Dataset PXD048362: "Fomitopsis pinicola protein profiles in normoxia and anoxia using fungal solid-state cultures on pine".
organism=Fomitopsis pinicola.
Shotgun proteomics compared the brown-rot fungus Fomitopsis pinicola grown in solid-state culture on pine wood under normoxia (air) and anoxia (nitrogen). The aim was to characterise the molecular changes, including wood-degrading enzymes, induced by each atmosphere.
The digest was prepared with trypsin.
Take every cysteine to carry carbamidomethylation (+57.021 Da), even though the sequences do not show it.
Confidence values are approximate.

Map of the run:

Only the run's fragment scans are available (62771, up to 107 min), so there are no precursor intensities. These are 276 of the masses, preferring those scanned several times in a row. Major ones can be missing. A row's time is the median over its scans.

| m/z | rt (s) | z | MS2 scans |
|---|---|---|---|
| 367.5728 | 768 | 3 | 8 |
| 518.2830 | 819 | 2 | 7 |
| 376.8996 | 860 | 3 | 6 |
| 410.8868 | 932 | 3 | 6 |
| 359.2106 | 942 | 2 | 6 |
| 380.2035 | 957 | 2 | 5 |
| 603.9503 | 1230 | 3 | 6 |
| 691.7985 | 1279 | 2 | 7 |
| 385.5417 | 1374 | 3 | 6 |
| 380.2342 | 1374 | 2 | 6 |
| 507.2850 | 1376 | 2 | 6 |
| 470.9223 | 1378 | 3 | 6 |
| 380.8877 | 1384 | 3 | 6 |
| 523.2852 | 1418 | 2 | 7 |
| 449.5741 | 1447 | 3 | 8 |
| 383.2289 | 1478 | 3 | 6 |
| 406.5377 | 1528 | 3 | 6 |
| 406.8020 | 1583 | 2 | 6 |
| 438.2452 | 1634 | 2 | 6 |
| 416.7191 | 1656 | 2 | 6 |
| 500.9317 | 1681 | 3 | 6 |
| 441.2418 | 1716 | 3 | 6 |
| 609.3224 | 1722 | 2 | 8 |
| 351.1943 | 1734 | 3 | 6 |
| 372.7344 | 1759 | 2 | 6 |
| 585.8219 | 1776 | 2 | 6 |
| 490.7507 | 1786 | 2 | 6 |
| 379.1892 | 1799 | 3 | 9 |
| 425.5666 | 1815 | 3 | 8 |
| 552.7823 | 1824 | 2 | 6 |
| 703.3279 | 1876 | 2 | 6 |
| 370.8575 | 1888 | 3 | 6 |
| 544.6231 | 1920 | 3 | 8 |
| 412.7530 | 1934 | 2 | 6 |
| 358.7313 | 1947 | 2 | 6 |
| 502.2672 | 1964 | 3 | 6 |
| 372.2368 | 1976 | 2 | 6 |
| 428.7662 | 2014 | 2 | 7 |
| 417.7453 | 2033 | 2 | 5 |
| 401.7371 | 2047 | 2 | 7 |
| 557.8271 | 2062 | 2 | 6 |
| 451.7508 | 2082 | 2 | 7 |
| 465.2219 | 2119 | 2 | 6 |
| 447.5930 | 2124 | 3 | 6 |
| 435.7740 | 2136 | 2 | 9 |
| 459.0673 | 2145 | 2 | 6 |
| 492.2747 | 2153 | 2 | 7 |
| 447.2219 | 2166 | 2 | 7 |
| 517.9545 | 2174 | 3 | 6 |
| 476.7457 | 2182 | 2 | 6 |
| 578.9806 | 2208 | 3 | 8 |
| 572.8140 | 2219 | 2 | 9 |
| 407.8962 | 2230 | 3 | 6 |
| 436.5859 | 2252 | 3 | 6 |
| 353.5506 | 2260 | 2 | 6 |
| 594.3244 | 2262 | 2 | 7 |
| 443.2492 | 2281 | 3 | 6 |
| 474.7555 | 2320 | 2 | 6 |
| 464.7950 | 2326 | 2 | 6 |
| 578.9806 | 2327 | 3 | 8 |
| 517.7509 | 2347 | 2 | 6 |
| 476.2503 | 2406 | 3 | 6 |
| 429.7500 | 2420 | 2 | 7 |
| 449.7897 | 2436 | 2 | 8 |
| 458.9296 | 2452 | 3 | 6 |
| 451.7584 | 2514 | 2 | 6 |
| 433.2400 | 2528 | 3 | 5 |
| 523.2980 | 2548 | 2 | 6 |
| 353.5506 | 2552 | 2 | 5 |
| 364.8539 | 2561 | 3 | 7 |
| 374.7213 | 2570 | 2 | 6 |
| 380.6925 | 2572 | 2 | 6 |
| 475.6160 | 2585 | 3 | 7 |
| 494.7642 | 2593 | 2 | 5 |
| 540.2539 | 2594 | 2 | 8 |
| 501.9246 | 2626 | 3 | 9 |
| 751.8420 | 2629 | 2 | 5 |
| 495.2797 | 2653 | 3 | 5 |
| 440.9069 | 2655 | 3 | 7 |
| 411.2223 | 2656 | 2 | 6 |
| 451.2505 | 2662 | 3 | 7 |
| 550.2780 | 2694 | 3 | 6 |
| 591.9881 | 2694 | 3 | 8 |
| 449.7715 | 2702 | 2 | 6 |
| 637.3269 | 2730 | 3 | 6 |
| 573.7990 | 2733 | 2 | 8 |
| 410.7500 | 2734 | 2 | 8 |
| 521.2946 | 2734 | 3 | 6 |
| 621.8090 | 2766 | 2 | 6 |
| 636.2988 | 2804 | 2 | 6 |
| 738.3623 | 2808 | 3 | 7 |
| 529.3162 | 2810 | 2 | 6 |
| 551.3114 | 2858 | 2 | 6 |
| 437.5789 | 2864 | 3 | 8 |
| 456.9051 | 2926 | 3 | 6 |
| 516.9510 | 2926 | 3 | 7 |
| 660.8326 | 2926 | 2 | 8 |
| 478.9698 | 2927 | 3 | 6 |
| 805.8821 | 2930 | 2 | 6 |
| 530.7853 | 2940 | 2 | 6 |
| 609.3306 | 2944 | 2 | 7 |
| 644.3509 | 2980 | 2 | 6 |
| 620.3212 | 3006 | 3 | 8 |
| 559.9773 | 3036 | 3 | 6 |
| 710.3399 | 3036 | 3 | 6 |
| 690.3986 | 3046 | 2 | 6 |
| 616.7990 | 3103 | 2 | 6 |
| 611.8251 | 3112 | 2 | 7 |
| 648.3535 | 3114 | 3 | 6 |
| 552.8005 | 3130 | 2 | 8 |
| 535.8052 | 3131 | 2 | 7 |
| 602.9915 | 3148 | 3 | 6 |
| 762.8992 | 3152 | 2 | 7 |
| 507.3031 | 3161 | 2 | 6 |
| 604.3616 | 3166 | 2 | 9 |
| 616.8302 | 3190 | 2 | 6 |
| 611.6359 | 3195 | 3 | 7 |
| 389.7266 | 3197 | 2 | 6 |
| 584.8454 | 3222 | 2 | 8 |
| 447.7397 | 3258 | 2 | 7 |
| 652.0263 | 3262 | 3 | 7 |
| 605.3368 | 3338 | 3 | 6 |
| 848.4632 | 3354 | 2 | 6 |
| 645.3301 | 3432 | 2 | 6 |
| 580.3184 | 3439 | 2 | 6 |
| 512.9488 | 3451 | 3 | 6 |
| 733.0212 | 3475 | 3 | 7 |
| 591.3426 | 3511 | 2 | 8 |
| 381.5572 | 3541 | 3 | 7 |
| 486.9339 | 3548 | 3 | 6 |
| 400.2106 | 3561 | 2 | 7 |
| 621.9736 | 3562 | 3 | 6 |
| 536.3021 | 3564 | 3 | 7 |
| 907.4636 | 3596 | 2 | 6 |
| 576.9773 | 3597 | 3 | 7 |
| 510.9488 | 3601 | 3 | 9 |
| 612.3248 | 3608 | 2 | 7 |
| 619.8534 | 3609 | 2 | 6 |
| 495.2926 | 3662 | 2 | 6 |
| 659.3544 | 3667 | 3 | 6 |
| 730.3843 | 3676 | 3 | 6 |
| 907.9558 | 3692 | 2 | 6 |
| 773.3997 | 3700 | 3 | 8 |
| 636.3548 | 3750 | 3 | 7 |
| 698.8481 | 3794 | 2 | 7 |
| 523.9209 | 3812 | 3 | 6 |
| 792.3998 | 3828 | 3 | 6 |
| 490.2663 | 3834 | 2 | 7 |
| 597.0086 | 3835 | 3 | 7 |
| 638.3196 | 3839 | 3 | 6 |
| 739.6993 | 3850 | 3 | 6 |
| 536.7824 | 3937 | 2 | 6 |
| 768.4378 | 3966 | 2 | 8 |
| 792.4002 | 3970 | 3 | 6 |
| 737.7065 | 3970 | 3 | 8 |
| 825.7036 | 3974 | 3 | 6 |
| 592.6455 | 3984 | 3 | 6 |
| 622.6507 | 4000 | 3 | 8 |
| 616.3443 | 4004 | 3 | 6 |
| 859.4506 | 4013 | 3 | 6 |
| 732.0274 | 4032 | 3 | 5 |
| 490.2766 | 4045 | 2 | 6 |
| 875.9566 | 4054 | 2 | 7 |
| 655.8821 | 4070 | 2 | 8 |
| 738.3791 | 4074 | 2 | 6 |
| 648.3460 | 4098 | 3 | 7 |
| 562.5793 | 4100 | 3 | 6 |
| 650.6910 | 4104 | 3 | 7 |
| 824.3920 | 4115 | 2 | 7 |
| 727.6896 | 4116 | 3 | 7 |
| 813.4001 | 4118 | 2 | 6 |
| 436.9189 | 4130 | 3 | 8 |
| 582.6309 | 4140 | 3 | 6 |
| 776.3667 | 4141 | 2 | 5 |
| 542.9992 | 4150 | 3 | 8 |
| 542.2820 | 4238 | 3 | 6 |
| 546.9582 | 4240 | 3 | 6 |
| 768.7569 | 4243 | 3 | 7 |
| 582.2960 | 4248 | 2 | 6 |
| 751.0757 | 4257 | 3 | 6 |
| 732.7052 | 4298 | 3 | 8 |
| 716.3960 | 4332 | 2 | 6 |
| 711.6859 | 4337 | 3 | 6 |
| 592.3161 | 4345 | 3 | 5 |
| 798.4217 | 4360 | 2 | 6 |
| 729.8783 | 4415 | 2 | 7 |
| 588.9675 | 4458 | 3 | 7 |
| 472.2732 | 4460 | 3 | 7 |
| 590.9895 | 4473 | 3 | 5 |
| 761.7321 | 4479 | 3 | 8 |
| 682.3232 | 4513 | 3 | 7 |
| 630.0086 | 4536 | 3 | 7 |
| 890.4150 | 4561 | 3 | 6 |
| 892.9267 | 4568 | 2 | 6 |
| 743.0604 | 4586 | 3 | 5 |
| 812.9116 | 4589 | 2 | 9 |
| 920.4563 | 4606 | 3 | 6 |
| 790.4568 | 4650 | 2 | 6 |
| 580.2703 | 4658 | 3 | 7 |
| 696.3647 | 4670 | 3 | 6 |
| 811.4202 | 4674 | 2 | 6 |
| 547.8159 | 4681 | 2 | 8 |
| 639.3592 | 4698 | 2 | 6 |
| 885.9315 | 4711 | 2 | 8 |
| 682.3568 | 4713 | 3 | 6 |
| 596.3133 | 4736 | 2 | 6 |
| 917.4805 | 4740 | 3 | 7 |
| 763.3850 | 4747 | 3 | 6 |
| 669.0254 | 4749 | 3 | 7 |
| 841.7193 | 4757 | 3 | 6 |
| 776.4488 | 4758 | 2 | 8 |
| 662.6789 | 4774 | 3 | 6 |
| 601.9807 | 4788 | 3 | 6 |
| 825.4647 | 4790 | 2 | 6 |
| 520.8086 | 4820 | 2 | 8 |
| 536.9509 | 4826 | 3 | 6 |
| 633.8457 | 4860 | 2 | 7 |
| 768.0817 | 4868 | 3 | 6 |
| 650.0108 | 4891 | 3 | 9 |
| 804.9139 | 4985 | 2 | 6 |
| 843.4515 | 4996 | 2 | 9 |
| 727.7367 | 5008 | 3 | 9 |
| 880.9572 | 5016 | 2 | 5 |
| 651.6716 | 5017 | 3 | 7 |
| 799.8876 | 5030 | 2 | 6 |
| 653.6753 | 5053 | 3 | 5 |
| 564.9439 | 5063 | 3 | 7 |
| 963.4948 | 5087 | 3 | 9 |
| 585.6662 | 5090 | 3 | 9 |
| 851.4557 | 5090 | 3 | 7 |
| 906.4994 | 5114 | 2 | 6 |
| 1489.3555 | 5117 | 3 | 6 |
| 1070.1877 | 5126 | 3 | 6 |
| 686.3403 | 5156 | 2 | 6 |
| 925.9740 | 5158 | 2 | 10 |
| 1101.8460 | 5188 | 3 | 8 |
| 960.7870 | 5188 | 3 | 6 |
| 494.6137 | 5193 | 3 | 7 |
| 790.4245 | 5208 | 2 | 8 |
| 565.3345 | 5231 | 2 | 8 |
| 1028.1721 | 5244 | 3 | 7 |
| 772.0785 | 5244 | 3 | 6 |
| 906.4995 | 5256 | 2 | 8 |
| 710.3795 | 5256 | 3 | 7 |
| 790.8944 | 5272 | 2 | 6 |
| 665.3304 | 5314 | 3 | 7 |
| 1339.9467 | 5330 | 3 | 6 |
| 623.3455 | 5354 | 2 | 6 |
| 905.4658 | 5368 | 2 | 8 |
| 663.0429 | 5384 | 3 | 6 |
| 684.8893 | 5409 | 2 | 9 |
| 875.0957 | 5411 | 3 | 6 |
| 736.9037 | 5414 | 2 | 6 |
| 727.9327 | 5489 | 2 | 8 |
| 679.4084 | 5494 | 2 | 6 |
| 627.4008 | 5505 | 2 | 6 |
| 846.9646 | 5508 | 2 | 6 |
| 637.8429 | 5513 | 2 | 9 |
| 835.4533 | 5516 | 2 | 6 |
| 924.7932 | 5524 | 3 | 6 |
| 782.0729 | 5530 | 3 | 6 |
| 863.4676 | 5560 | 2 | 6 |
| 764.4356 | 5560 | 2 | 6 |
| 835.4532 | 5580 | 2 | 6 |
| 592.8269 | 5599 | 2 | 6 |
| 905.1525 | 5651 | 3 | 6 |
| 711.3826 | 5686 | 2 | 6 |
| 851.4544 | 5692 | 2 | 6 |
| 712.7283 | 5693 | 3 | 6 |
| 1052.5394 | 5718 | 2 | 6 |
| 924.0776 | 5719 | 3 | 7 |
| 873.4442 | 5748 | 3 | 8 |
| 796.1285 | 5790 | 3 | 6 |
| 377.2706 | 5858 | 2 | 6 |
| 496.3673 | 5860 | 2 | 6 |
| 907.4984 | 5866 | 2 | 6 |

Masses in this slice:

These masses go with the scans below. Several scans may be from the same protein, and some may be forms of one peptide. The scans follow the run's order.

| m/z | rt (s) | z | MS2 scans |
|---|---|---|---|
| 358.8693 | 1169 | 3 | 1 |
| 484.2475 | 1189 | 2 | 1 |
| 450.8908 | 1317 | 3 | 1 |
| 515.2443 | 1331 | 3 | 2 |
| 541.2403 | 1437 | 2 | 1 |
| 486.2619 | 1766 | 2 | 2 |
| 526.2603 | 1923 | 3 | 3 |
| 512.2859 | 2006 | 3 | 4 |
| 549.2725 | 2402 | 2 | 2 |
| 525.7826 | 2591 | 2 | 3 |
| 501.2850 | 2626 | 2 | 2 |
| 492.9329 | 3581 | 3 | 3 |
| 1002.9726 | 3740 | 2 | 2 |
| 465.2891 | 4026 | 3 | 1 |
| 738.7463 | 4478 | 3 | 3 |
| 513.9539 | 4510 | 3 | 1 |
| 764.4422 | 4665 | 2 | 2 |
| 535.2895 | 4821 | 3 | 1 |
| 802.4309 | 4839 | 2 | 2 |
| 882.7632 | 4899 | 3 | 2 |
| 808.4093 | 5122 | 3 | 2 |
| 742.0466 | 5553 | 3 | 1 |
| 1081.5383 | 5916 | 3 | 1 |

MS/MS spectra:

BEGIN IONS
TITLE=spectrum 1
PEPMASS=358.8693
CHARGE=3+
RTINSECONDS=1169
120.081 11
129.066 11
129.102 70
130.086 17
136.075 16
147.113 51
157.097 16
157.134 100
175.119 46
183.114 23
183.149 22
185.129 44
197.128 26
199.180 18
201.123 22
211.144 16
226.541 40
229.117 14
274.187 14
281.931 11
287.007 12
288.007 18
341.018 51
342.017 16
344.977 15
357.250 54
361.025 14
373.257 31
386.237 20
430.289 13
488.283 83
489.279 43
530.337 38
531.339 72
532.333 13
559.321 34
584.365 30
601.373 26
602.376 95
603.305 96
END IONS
Marked peaks: no ion series assigned
Candidate peptides: no peptide assigned

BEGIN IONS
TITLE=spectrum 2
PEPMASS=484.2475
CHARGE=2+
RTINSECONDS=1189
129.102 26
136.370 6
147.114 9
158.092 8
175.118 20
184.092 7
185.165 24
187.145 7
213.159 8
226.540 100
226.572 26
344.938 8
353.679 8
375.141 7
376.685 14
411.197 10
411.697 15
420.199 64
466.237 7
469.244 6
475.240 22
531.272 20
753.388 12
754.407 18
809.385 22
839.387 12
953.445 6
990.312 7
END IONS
Marked peaks: no ion series assigned
Candidate peptides: unidentified

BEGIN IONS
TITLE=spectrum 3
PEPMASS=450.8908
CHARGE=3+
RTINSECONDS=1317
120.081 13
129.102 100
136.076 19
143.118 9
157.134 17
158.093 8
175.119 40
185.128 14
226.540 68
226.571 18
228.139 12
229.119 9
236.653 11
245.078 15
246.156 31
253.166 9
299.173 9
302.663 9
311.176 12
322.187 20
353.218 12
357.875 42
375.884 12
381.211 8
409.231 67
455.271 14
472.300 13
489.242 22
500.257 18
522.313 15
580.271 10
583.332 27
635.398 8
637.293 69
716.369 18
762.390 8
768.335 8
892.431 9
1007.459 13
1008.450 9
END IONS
Marked peaks: 120.081 (imm. F) | 158.093 (y1-NH3) | 175.119 (y1) | 228.139 (b4 2+) | 253.166 (b2-NH3) | 322.187 (y2) | 455.271 (b4) | 580.271 (y4) | 583.332 (b5) | 637.293 (y5) | 768.335 (y6)
Candidate peptides:
#1 LRGQQMGEEFR	0.99

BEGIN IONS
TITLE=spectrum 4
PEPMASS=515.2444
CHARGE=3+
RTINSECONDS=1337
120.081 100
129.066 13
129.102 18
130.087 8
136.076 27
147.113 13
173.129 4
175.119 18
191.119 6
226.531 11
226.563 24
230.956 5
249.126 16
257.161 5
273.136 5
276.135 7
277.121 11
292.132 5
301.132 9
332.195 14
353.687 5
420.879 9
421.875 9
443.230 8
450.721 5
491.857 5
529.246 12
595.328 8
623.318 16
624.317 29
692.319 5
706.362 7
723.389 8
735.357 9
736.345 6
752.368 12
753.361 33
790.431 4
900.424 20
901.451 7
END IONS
Marked peaks: 136.076 (imm. Y) | 175.119 (y1) | 273.136 (a2) | 301.132 (b2) | 353.687 (y5-NH3 2+) | 529.246 (b4) | 595.328 (y4) | 692.319 (b5) | 706.362 (y5-NH3) | 723.389 (y5)
Candidate peptides:
#1 HYIDYEQEYKR	0.99
Probable second peptide in the scan: GAFEYQGQK (2+), giving 129.066 (b2) | 147.113 (y1) | 276.135 (b3) | 332.195 (y3) | 623.318 (y5) | 752.368 (y6)

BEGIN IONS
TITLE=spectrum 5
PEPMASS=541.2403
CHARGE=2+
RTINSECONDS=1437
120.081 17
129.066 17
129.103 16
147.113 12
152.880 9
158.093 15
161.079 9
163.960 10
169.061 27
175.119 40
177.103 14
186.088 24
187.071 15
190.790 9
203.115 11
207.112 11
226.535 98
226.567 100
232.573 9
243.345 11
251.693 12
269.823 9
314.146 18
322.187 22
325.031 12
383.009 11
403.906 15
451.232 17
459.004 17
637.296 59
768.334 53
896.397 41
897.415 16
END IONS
Against scan 3, this peptide measures about 269.18 Da lighter. The peaks in common include scan 3's y1, y2, y5 and y6. Moved by the same mass: scan 3's b4 to 186.088 (b2 here), b5 to 314.146 (b3 here).
Marked peaks: 120.081 (imm. F) | 158.093 (a2) | 169.061 (b2-NH3) | 175.119 (y1) | 186.088 (b2) | 187.071 (int. GE) | 314.146 (b3) | 322.187 (y2) | 451.232 (y3) | 637.296 (y5) | 768.334 (y6) | 896.397 (y7)
Candidate peptides:
#1 GQQMGEEFR	0.99

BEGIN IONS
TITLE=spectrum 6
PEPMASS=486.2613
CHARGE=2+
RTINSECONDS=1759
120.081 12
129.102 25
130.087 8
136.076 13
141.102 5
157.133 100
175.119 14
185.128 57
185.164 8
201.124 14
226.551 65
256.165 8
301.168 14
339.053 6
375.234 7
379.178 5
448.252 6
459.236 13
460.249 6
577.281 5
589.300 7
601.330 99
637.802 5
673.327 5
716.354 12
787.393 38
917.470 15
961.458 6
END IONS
Marked peaks: 157.133 (a2) | 175.119 (y1) | 185.128 (b2) | 201.124 (int. LS) | 256.165 (b3) | 301.168 (y5 2+) | 375.234 (y3) | 601.330 (y5) | 716.354 (y6) | 787.393 (y7)
Candidate peptides:
#1 ALADPELSR	0.99

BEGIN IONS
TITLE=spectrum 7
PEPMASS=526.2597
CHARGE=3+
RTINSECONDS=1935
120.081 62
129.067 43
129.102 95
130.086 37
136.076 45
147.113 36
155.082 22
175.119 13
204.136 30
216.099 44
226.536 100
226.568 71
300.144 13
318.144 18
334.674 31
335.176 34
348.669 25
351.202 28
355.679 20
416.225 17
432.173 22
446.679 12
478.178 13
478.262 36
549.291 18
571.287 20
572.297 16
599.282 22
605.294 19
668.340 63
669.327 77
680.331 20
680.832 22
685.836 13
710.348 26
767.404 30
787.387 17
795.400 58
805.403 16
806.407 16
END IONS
Marked peaks: no ion series assigned
Candidate peptides: none found

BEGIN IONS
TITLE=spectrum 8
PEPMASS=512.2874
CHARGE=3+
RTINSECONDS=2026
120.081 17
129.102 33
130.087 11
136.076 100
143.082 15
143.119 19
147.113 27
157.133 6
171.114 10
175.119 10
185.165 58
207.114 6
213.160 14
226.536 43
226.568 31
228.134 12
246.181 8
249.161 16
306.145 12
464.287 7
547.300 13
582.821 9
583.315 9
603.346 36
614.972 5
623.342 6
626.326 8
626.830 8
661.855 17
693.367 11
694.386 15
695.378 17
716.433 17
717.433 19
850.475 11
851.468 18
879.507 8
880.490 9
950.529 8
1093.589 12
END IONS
Marked peaks: no ion series assigned
Candidate peptides: not identified

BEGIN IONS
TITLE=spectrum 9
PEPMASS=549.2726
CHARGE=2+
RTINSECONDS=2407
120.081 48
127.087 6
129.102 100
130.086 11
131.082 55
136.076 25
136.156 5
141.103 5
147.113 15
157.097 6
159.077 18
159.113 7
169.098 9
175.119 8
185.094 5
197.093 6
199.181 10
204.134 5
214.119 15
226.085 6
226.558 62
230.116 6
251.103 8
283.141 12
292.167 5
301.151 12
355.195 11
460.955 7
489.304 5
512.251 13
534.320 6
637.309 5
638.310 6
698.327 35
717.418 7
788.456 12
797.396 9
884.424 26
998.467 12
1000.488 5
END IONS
Marked peaks: 136.076 (imm. Y) | 175.119 (y1) | 197.093 (b2-NH3) | 214.119 (b2) | 283.141 (b3-H2O) | 301.151 (b3) | 512.251 (y4) | 698.327 (y5) | 797.396 (y6) | 884.424 (y7) | 998.467 (y8)
Candidate peptides:
#1 VNSVWSSYR	0.99

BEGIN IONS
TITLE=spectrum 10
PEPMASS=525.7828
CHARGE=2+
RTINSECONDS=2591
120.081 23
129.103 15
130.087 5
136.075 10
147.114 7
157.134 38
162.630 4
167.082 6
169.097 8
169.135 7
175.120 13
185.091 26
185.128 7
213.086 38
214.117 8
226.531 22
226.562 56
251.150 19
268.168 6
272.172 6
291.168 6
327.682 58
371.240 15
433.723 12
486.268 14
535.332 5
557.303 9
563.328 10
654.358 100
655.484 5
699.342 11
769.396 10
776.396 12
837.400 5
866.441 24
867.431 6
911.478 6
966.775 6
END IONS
Marked peaks: 157.134 (a2) | 169.097 (int. PA) | 175.120 (y1) | 185.091 (int. PD-CO) | 185.128 (b2) | 213.086 (int. PD) | 272.172 (y2) | 327.682 (y6 2+) | 371.240 (y3) | 433.723 (y8 2+) | 486.268 (y4) | 557.303 (y5) | 654.358 (y6) | 866.441 (y8)
Candidate peptides:
#1 ALPDPADVPR	0.99

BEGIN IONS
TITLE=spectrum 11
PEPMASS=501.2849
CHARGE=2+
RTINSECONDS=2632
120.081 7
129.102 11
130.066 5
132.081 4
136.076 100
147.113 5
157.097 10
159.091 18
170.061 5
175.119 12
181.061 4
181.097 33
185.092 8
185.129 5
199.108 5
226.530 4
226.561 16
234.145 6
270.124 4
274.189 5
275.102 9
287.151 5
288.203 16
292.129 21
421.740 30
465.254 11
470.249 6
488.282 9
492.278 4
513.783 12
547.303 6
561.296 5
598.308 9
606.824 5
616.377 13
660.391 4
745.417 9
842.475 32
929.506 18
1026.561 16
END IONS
Marked peaks: 129.102 (y1-H2O) | 147.113 (y1) | 234.145 (y2) | 492.278 (parent-H2O 2+) | 547.303 (y5) | 660.391 (y6)
Candidate peptides:
#1 QNVLDVVSK	0.90
Probable second peptide in the scan: YQWPSPEKAEIR (3+), giving 175.119 (y1) | 288.203 (y2) | 292.129 (b2) | 488.282 (y4) | 616.377 (y5) | 745.417 (y6) | 842.475 (y7) | 929.506 (y8) | 1026.561 (y9)

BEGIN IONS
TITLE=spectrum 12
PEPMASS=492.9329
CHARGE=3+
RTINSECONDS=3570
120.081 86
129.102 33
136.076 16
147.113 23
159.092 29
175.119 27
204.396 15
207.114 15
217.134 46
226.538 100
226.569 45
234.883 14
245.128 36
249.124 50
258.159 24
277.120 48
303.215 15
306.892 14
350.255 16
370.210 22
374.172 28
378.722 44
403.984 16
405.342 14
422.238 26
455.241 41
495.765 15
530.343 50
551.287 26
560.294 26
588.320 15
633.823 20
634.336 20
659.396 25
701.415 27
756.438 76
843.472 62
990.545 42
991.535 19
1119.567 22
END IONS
Marked peaks: no ion series assigned
Candidate peptides: no peptide assigned

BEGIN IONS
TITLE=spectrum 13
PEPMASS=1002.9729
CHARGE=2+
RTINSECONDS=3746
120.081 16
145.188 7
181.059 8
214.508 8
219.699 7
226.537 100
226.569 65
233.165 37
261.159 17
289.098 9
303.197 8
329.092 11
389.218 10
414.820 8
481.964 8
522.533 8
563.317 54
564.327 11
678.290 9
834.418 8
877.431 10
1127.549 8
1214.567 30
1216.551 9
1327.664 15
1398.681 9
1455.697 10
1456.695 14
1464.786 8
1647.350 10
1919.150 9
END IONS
Marked peaks: 120.081 (imm. F) | 233.165 (a2) | 261.159 (b2) | 289.098 (int. CGA) | 303.197 (y3) | 563.317 (y5) | 678.290 (b6) | 877.431 (y8) | 1127.549 (y10) | 1214.567 (y11) | 1327.664 (y12) | 1398.681 (y13) | 1455.697 (y14) | 1456.695 (y14 M+1)
Candidate peptides:
#1 FIECGAISSYNAEPYGVK	0.99

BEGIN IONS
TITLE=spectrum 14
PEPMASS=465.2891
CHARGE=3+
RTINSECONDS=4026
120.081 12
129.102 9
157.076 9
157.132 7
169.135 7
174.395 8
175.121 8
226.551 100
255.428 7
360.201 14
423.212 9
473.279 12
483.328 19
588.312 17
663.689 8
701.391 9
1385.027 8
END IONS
Marked peaks: 175.121 (y1) | 360.201 (y3) | 473.279 (y4) | 483.328 (b5) | 588.312 (y5) | 701.391 (y6)
Candidate peptides:
#1 KAAVIPLLDLGQR	0.99

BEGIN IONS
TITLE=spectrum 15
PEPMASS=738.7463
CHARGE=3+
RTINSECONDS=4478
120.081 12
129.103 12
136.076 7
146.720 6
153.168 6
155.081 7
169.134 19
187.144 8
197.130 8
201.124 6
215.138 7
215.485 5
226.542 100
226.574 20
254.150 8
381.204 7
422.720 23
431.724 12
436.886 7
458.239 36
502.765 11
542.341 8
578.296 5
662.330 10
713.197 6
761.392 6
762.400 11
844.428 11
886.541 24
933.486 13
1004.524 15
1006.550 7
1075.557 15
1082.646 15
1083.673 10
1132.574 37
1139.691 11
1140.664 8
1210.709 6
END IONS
Marked peaks: 120.081 (imm. F) | 129.103 (y1-H2O) | 155.081 (int. GP) | 169.134 (int. PV-CO) | 197.130 (int. PV) | 201.124 (y2-NH3) | 254.150 (int. GPV) | 381.204 (b7 2+) | 422.720 (b8-H2O 2+) | 431.724 (b8 2+) | 458.239 (b9-H2O 2+) | 502.765 (b10 2+) | 662.330 (b6) | 761.392 (b7) | 844.428 (b8-H2O) | 886.541 (y9) | 933.486 (b9) | 1004.524 (b10) | 1075.557 (b11) | 1082.646 (y11) | 1132.574 (b12) | 1139.691 (y12) | 1210.709 (y13)
Candidate peptides:
#1 RGETAFVTAAAGPVGATVVQLAK	0.90

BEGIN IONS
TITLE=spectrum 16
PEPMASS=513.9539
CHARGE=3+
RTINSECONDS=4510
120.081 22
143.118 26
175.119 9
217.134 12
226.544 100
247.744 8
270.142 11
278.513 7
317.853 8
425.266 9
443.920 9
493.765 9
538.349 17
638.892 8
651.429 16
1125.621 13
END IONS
Marked peaks: 120.081 (imm. F) | 143.118 (a2) | 175.119 (y1) | 425.266 (y3) | 538.349 (y4) | 651.429 (y5) | 1125.621 (y10)
Candidate peptides:
#1 GIPFAACTALLLHR	0.90

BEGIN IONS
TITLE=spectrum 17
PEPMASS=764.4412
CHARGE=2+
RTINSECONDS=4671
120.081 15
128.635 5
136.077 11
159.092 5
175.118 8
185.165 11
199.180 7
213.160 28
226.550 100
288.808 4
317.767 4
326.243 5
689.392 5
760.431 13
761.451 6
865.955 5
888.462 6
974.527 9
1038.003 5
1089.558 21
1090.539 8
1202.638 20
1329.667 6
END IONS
Marked peaks: 175.118 (y1) | 185.165 (a2) | 213.160 (b2) | 326.243 (b3) | 689.392 (y7) | 760.431 (y8) | 974.527 (y10) | 1089.558 (y11) | 1202.638 (y12)
Candidate peptides:
#1 VLILDDVATAGTAIR	0.99

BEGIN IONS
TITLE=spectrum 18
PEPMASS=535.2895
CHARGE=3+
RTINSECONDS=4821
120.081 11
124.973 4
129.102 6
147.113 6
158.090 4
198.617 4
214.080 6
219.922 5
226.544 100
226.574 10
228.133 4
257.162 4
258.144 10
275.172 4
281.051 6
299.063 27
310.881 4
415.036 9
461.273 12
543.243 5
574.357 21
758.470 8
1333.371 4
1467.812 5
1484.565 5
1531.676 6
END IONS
Marked peaks: 129.102 (y1-H2O) | 147.113 (y1) | 214.080 (b3-H2O) | 257.162 (y2-H2O) | 258.144 (y2-NH3) | 275.172 (y2) | 461.273 (y4) | 543.243 (b6-H2O) | 574.357 (y5)
Candidate peptides:
#1 SSGLESVGEAILSVQK	0.90

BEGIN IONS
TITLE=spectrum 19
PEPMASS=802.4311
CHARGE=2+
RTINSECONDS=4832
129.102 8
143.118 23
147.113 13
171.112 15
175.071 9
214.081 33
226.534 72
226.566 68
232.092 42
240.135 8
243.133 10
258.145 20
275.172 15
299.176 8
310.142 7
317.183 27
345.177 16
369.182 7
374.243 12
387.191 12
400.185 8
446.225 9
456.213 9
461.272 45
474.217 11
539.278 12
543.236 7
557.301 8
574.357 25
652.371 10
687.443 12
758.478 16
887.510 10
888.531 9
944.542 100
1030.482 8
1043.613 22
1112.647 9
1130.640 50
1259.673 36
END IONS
Same neutral mass as scan 18, at another charge and at about the same time. Shared peaks include that scan's y1, y2, y4 and y5.
Marked peaks: 129.102 (y1-H2O) | 143.118 (int. GL-CO) | 147.113 (y1) | 171.112 (int. GL) | 175.071 (b2) | 214.081 (b3-H2O) | 232.092 (b3) | 243.133 (int. LE) | 258.145 (y2-NH3) | 275.172 (y2) | 317.183 (a4) | 345.177 (b4) | 374.243 (y3) | 387.191 (int. SGLE) | 446.225 (a5) | 456.213 (b5-H2O) | 461.272 (y4) | 474.217 (b5) | 543.236 (b6-H2O) | 574.357 (y5) | 687.443 (y6) | 758.478 (y7) | 887.510 (y8) | 944.542 (y9) | 1043.613 (y10) | 1112.647 (y11-H2O) | 1130.640 (y11) | 1259.673 (y12)
Candidate peptides:
#1 SSGLESVGEAILSVQK	0.99

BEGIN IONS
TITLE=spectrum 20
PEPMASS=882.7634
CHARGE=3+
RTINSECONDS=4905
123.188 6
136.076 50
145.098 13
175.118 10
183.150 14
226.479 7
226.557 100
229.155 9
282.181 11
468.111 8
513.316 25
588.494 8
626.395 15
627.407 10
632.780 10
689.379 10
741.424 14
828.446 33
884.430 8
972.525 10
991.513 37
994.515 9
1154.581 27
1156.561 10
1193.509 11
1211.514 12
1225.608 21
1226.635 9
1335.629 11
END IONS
Marked peaks: 136.076 (imm. Y) | 145.098 (a2) | 175.118 (y1) | 282.181 (int. PIA) | 513.316 (y4) | 626.395 (y5) | 741.424 (y6) | 828.446 (y7) | 991.513 (y8) | 1154.581 (y9) | 1193.509 (b10-H2O) | 1211.514 (b10) | 1225.608 (y10)
Candidate peptides:
#1 TAYSWKDEETPIAYYSDLPQLR	0.90

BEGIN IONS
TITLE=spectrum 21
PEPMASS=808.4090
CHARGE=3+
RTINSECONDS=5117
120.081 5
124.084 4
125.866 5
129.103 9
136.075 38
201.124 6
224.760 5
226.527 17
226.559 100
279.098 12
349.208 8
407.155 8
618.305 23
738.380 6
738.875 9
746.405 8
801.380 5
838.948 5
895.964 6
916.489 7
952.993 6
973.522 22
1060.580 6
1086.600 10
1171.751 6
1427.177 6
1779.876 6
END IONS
Marked peaks: 129.103 (y1-H2O) | 136.075 (imm. Y) | 349.208 (y3) | 407.155 (b4) | 618.305 (y6) | 738.380 (y14 2+) | 738.875 (y14 2+ M+1) | 746.405 (y7) | 895.964 (y17 2+) | 973.522 (y10) | 1086.600 (y11)
Candidate peptides:
#1 GAYDILDTVCTQLGGIKPGDTTK	0.90

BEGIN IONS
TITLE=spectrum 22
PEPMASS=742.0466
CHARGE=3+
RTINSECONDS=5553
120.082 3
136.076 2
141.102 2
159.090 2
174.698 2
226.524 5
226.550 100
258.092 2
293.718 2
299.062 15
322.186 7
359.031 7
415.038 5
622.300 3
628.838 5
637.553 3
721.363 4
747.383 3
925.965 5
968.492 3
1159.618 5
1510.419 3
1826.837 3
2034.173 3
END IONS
Marked peaks: 120.082 (imm. F) | 322.186 (y2) | 622.300 (y5) | 628.838 (y11 2+) | 721.363 (y6) | 1159.618 (y10)
Candidate peptides:
#1 TAGVQDDPLAPPDLLVNADFR	0.90

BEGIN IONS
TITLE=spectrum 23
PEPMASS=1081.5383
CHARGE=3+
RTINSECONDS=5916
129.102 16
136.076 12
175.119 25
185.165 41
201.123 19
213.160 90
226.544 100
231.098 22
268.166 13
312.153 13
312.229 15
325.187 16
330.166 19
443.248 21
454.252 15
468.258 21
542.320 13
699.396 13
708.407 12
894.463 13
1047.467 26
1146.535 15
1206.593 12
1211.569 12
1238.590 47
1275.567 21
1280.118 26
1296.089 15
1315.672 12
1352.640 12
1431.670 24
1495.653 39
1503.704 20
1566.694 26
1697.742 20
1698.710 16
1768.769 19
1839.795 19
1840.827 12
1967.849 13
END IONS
Marked peaks: 136.076 (imm. Y) | 175.119 (y1) | 268.166 (b3-H2O) | 1280.118 (y23 2+) | 1503.704 (y14)
Candidate peptides:
#1 VVSIEGVPAYSYVDFIADTVSGNYLDHGVR	0.60

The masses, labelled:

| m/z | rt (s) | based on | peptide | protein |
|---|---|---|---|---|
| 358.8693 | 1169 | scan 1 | not assigned | - |
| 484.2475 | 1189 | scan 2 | not assigned | - |
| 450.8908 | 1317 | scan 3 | LRGQQMGEEFR | beta-glucosidase (S8DS52) |
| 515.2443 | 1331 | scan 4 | HYIDYEQEYKR | beta-glucosidase (S8DS52) |
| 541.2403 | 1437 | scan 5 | GQQMGEEFR | beta-glucosidase (S8DS52) |
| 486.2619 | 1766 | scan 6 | ALADPELSR | Cystathionine beta-lyase (S8FT33) |
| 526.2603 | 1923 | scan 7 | not assigned | - |
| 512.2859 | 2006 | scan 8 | not assigned | - |
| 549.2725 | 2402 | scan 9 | VNSVWSSYR | Tail specific protease domain-containing protein (S8FUV1) |
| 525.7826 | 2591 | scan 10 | ALPDPADVPR | Cystathionine beta-lyase (S8FT33) |
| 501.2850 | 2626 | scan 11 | QNVLDVVSK | Tail specific protease domain-containing protein (S8FUV1) |
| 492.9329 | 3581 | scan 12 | not assigned | - |
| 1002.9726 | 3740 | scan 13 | FIECGAISSYNAEPYGVK | NAD-binding protein (S8E0G7) |
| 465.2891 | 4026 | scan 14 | KAAVIPLLDLGQR | Uncharacterized protein (S8FLQ6) |
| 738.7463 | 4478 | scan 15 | RGETAFVTAAAGPVGATVVQLAK | NAD-binding protein (S8E0G7) |
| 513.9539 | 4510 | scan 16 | GIPFAACTALLLHR | orotate phosphoribosyltransferase (S8FEN7) |
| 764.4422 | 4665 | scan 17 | VLILDDVATAGTAIR | orotate phosphoribosyltransferase (S8FEN7) |
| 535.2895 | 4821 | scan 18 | SSGLESVGEAILSVQK | NAD-binding protein (S8E0G7) |
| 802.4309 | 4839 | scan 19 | SSGLESVGEAILSVQK | NAD-binding protein (S8E0G7) |
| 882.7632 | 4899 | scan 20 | TAYSWKDEETPIAYYSDLPQLR | Tail specific protease domain-containing protein (S8FUV1) |
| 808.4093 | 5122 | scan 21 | GAYDILDTVCTQLGGIKPGDTTK | Uncharacterized protein (S8FLQ6) |
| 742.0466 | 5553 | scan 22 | TAGVQDDPLAPPDLLVNADFR | Tail specific protease domain-containing protein (S8FUV1) |
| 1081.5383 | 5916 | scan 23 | VVSIEGVPAYSYVDFIADTVSGNYLDHGVR (uncertain) | Tail specific protease domain-containing protein (S8FUV1), if the peptide is right |

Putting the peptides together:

- Scans 3, 4 and 5: 3 peptides of beta-glucosidase (FOMPIDRAFT_1131187, S8DS52, Fomitopsis schrenkii). These scans cover residues 318-328 and 384-394 of its 966 residues.
- Scans 6 and 10: 2 peptides of Cystathionine beta-lyase (FOMPIDRAFT_1145026, S8FT33, Fomitopsis schrenkii). These scans cover residues 533-542 and 739-747 of its 896 residues.
- Scans 9, 11, 20 and 22: 4 peptides of Tail specific protease domain-containing protein (FOMPIDRAFT_1160890, S8FUV1, Fomitopsis schrenkii). These scans cover residues 63-71, 226-234, 583-603 and 608-629 of its 655 residues. Scan 23 may belong here too.
- Scans 13, 15, 18 and 19: 3 peptides of NAD-binding protein (FOMPIDRAFT_118521, S8E0G7, Fomitopsis schrenkii). These scans cover residues 163-185, 255-272 and 320-335 of its 350 residues.
- Scans 14 and 21: 2 peptides of Uncharacterized protein (FOMPIDRAFT_1124884, S8FLQ6, Fomitopsis schrenkii). These scans cover residues 69-81 and 138-160 of its 245 residues.
- Scans 16 and 17: 2 peptides of orotate phosphoribosyltransferase (FOMPIDRAFT_1129505, S8FEN7, Fomitopsis schrenkii). These scans cover residues 79-92 and 126-140 of its 222 residues.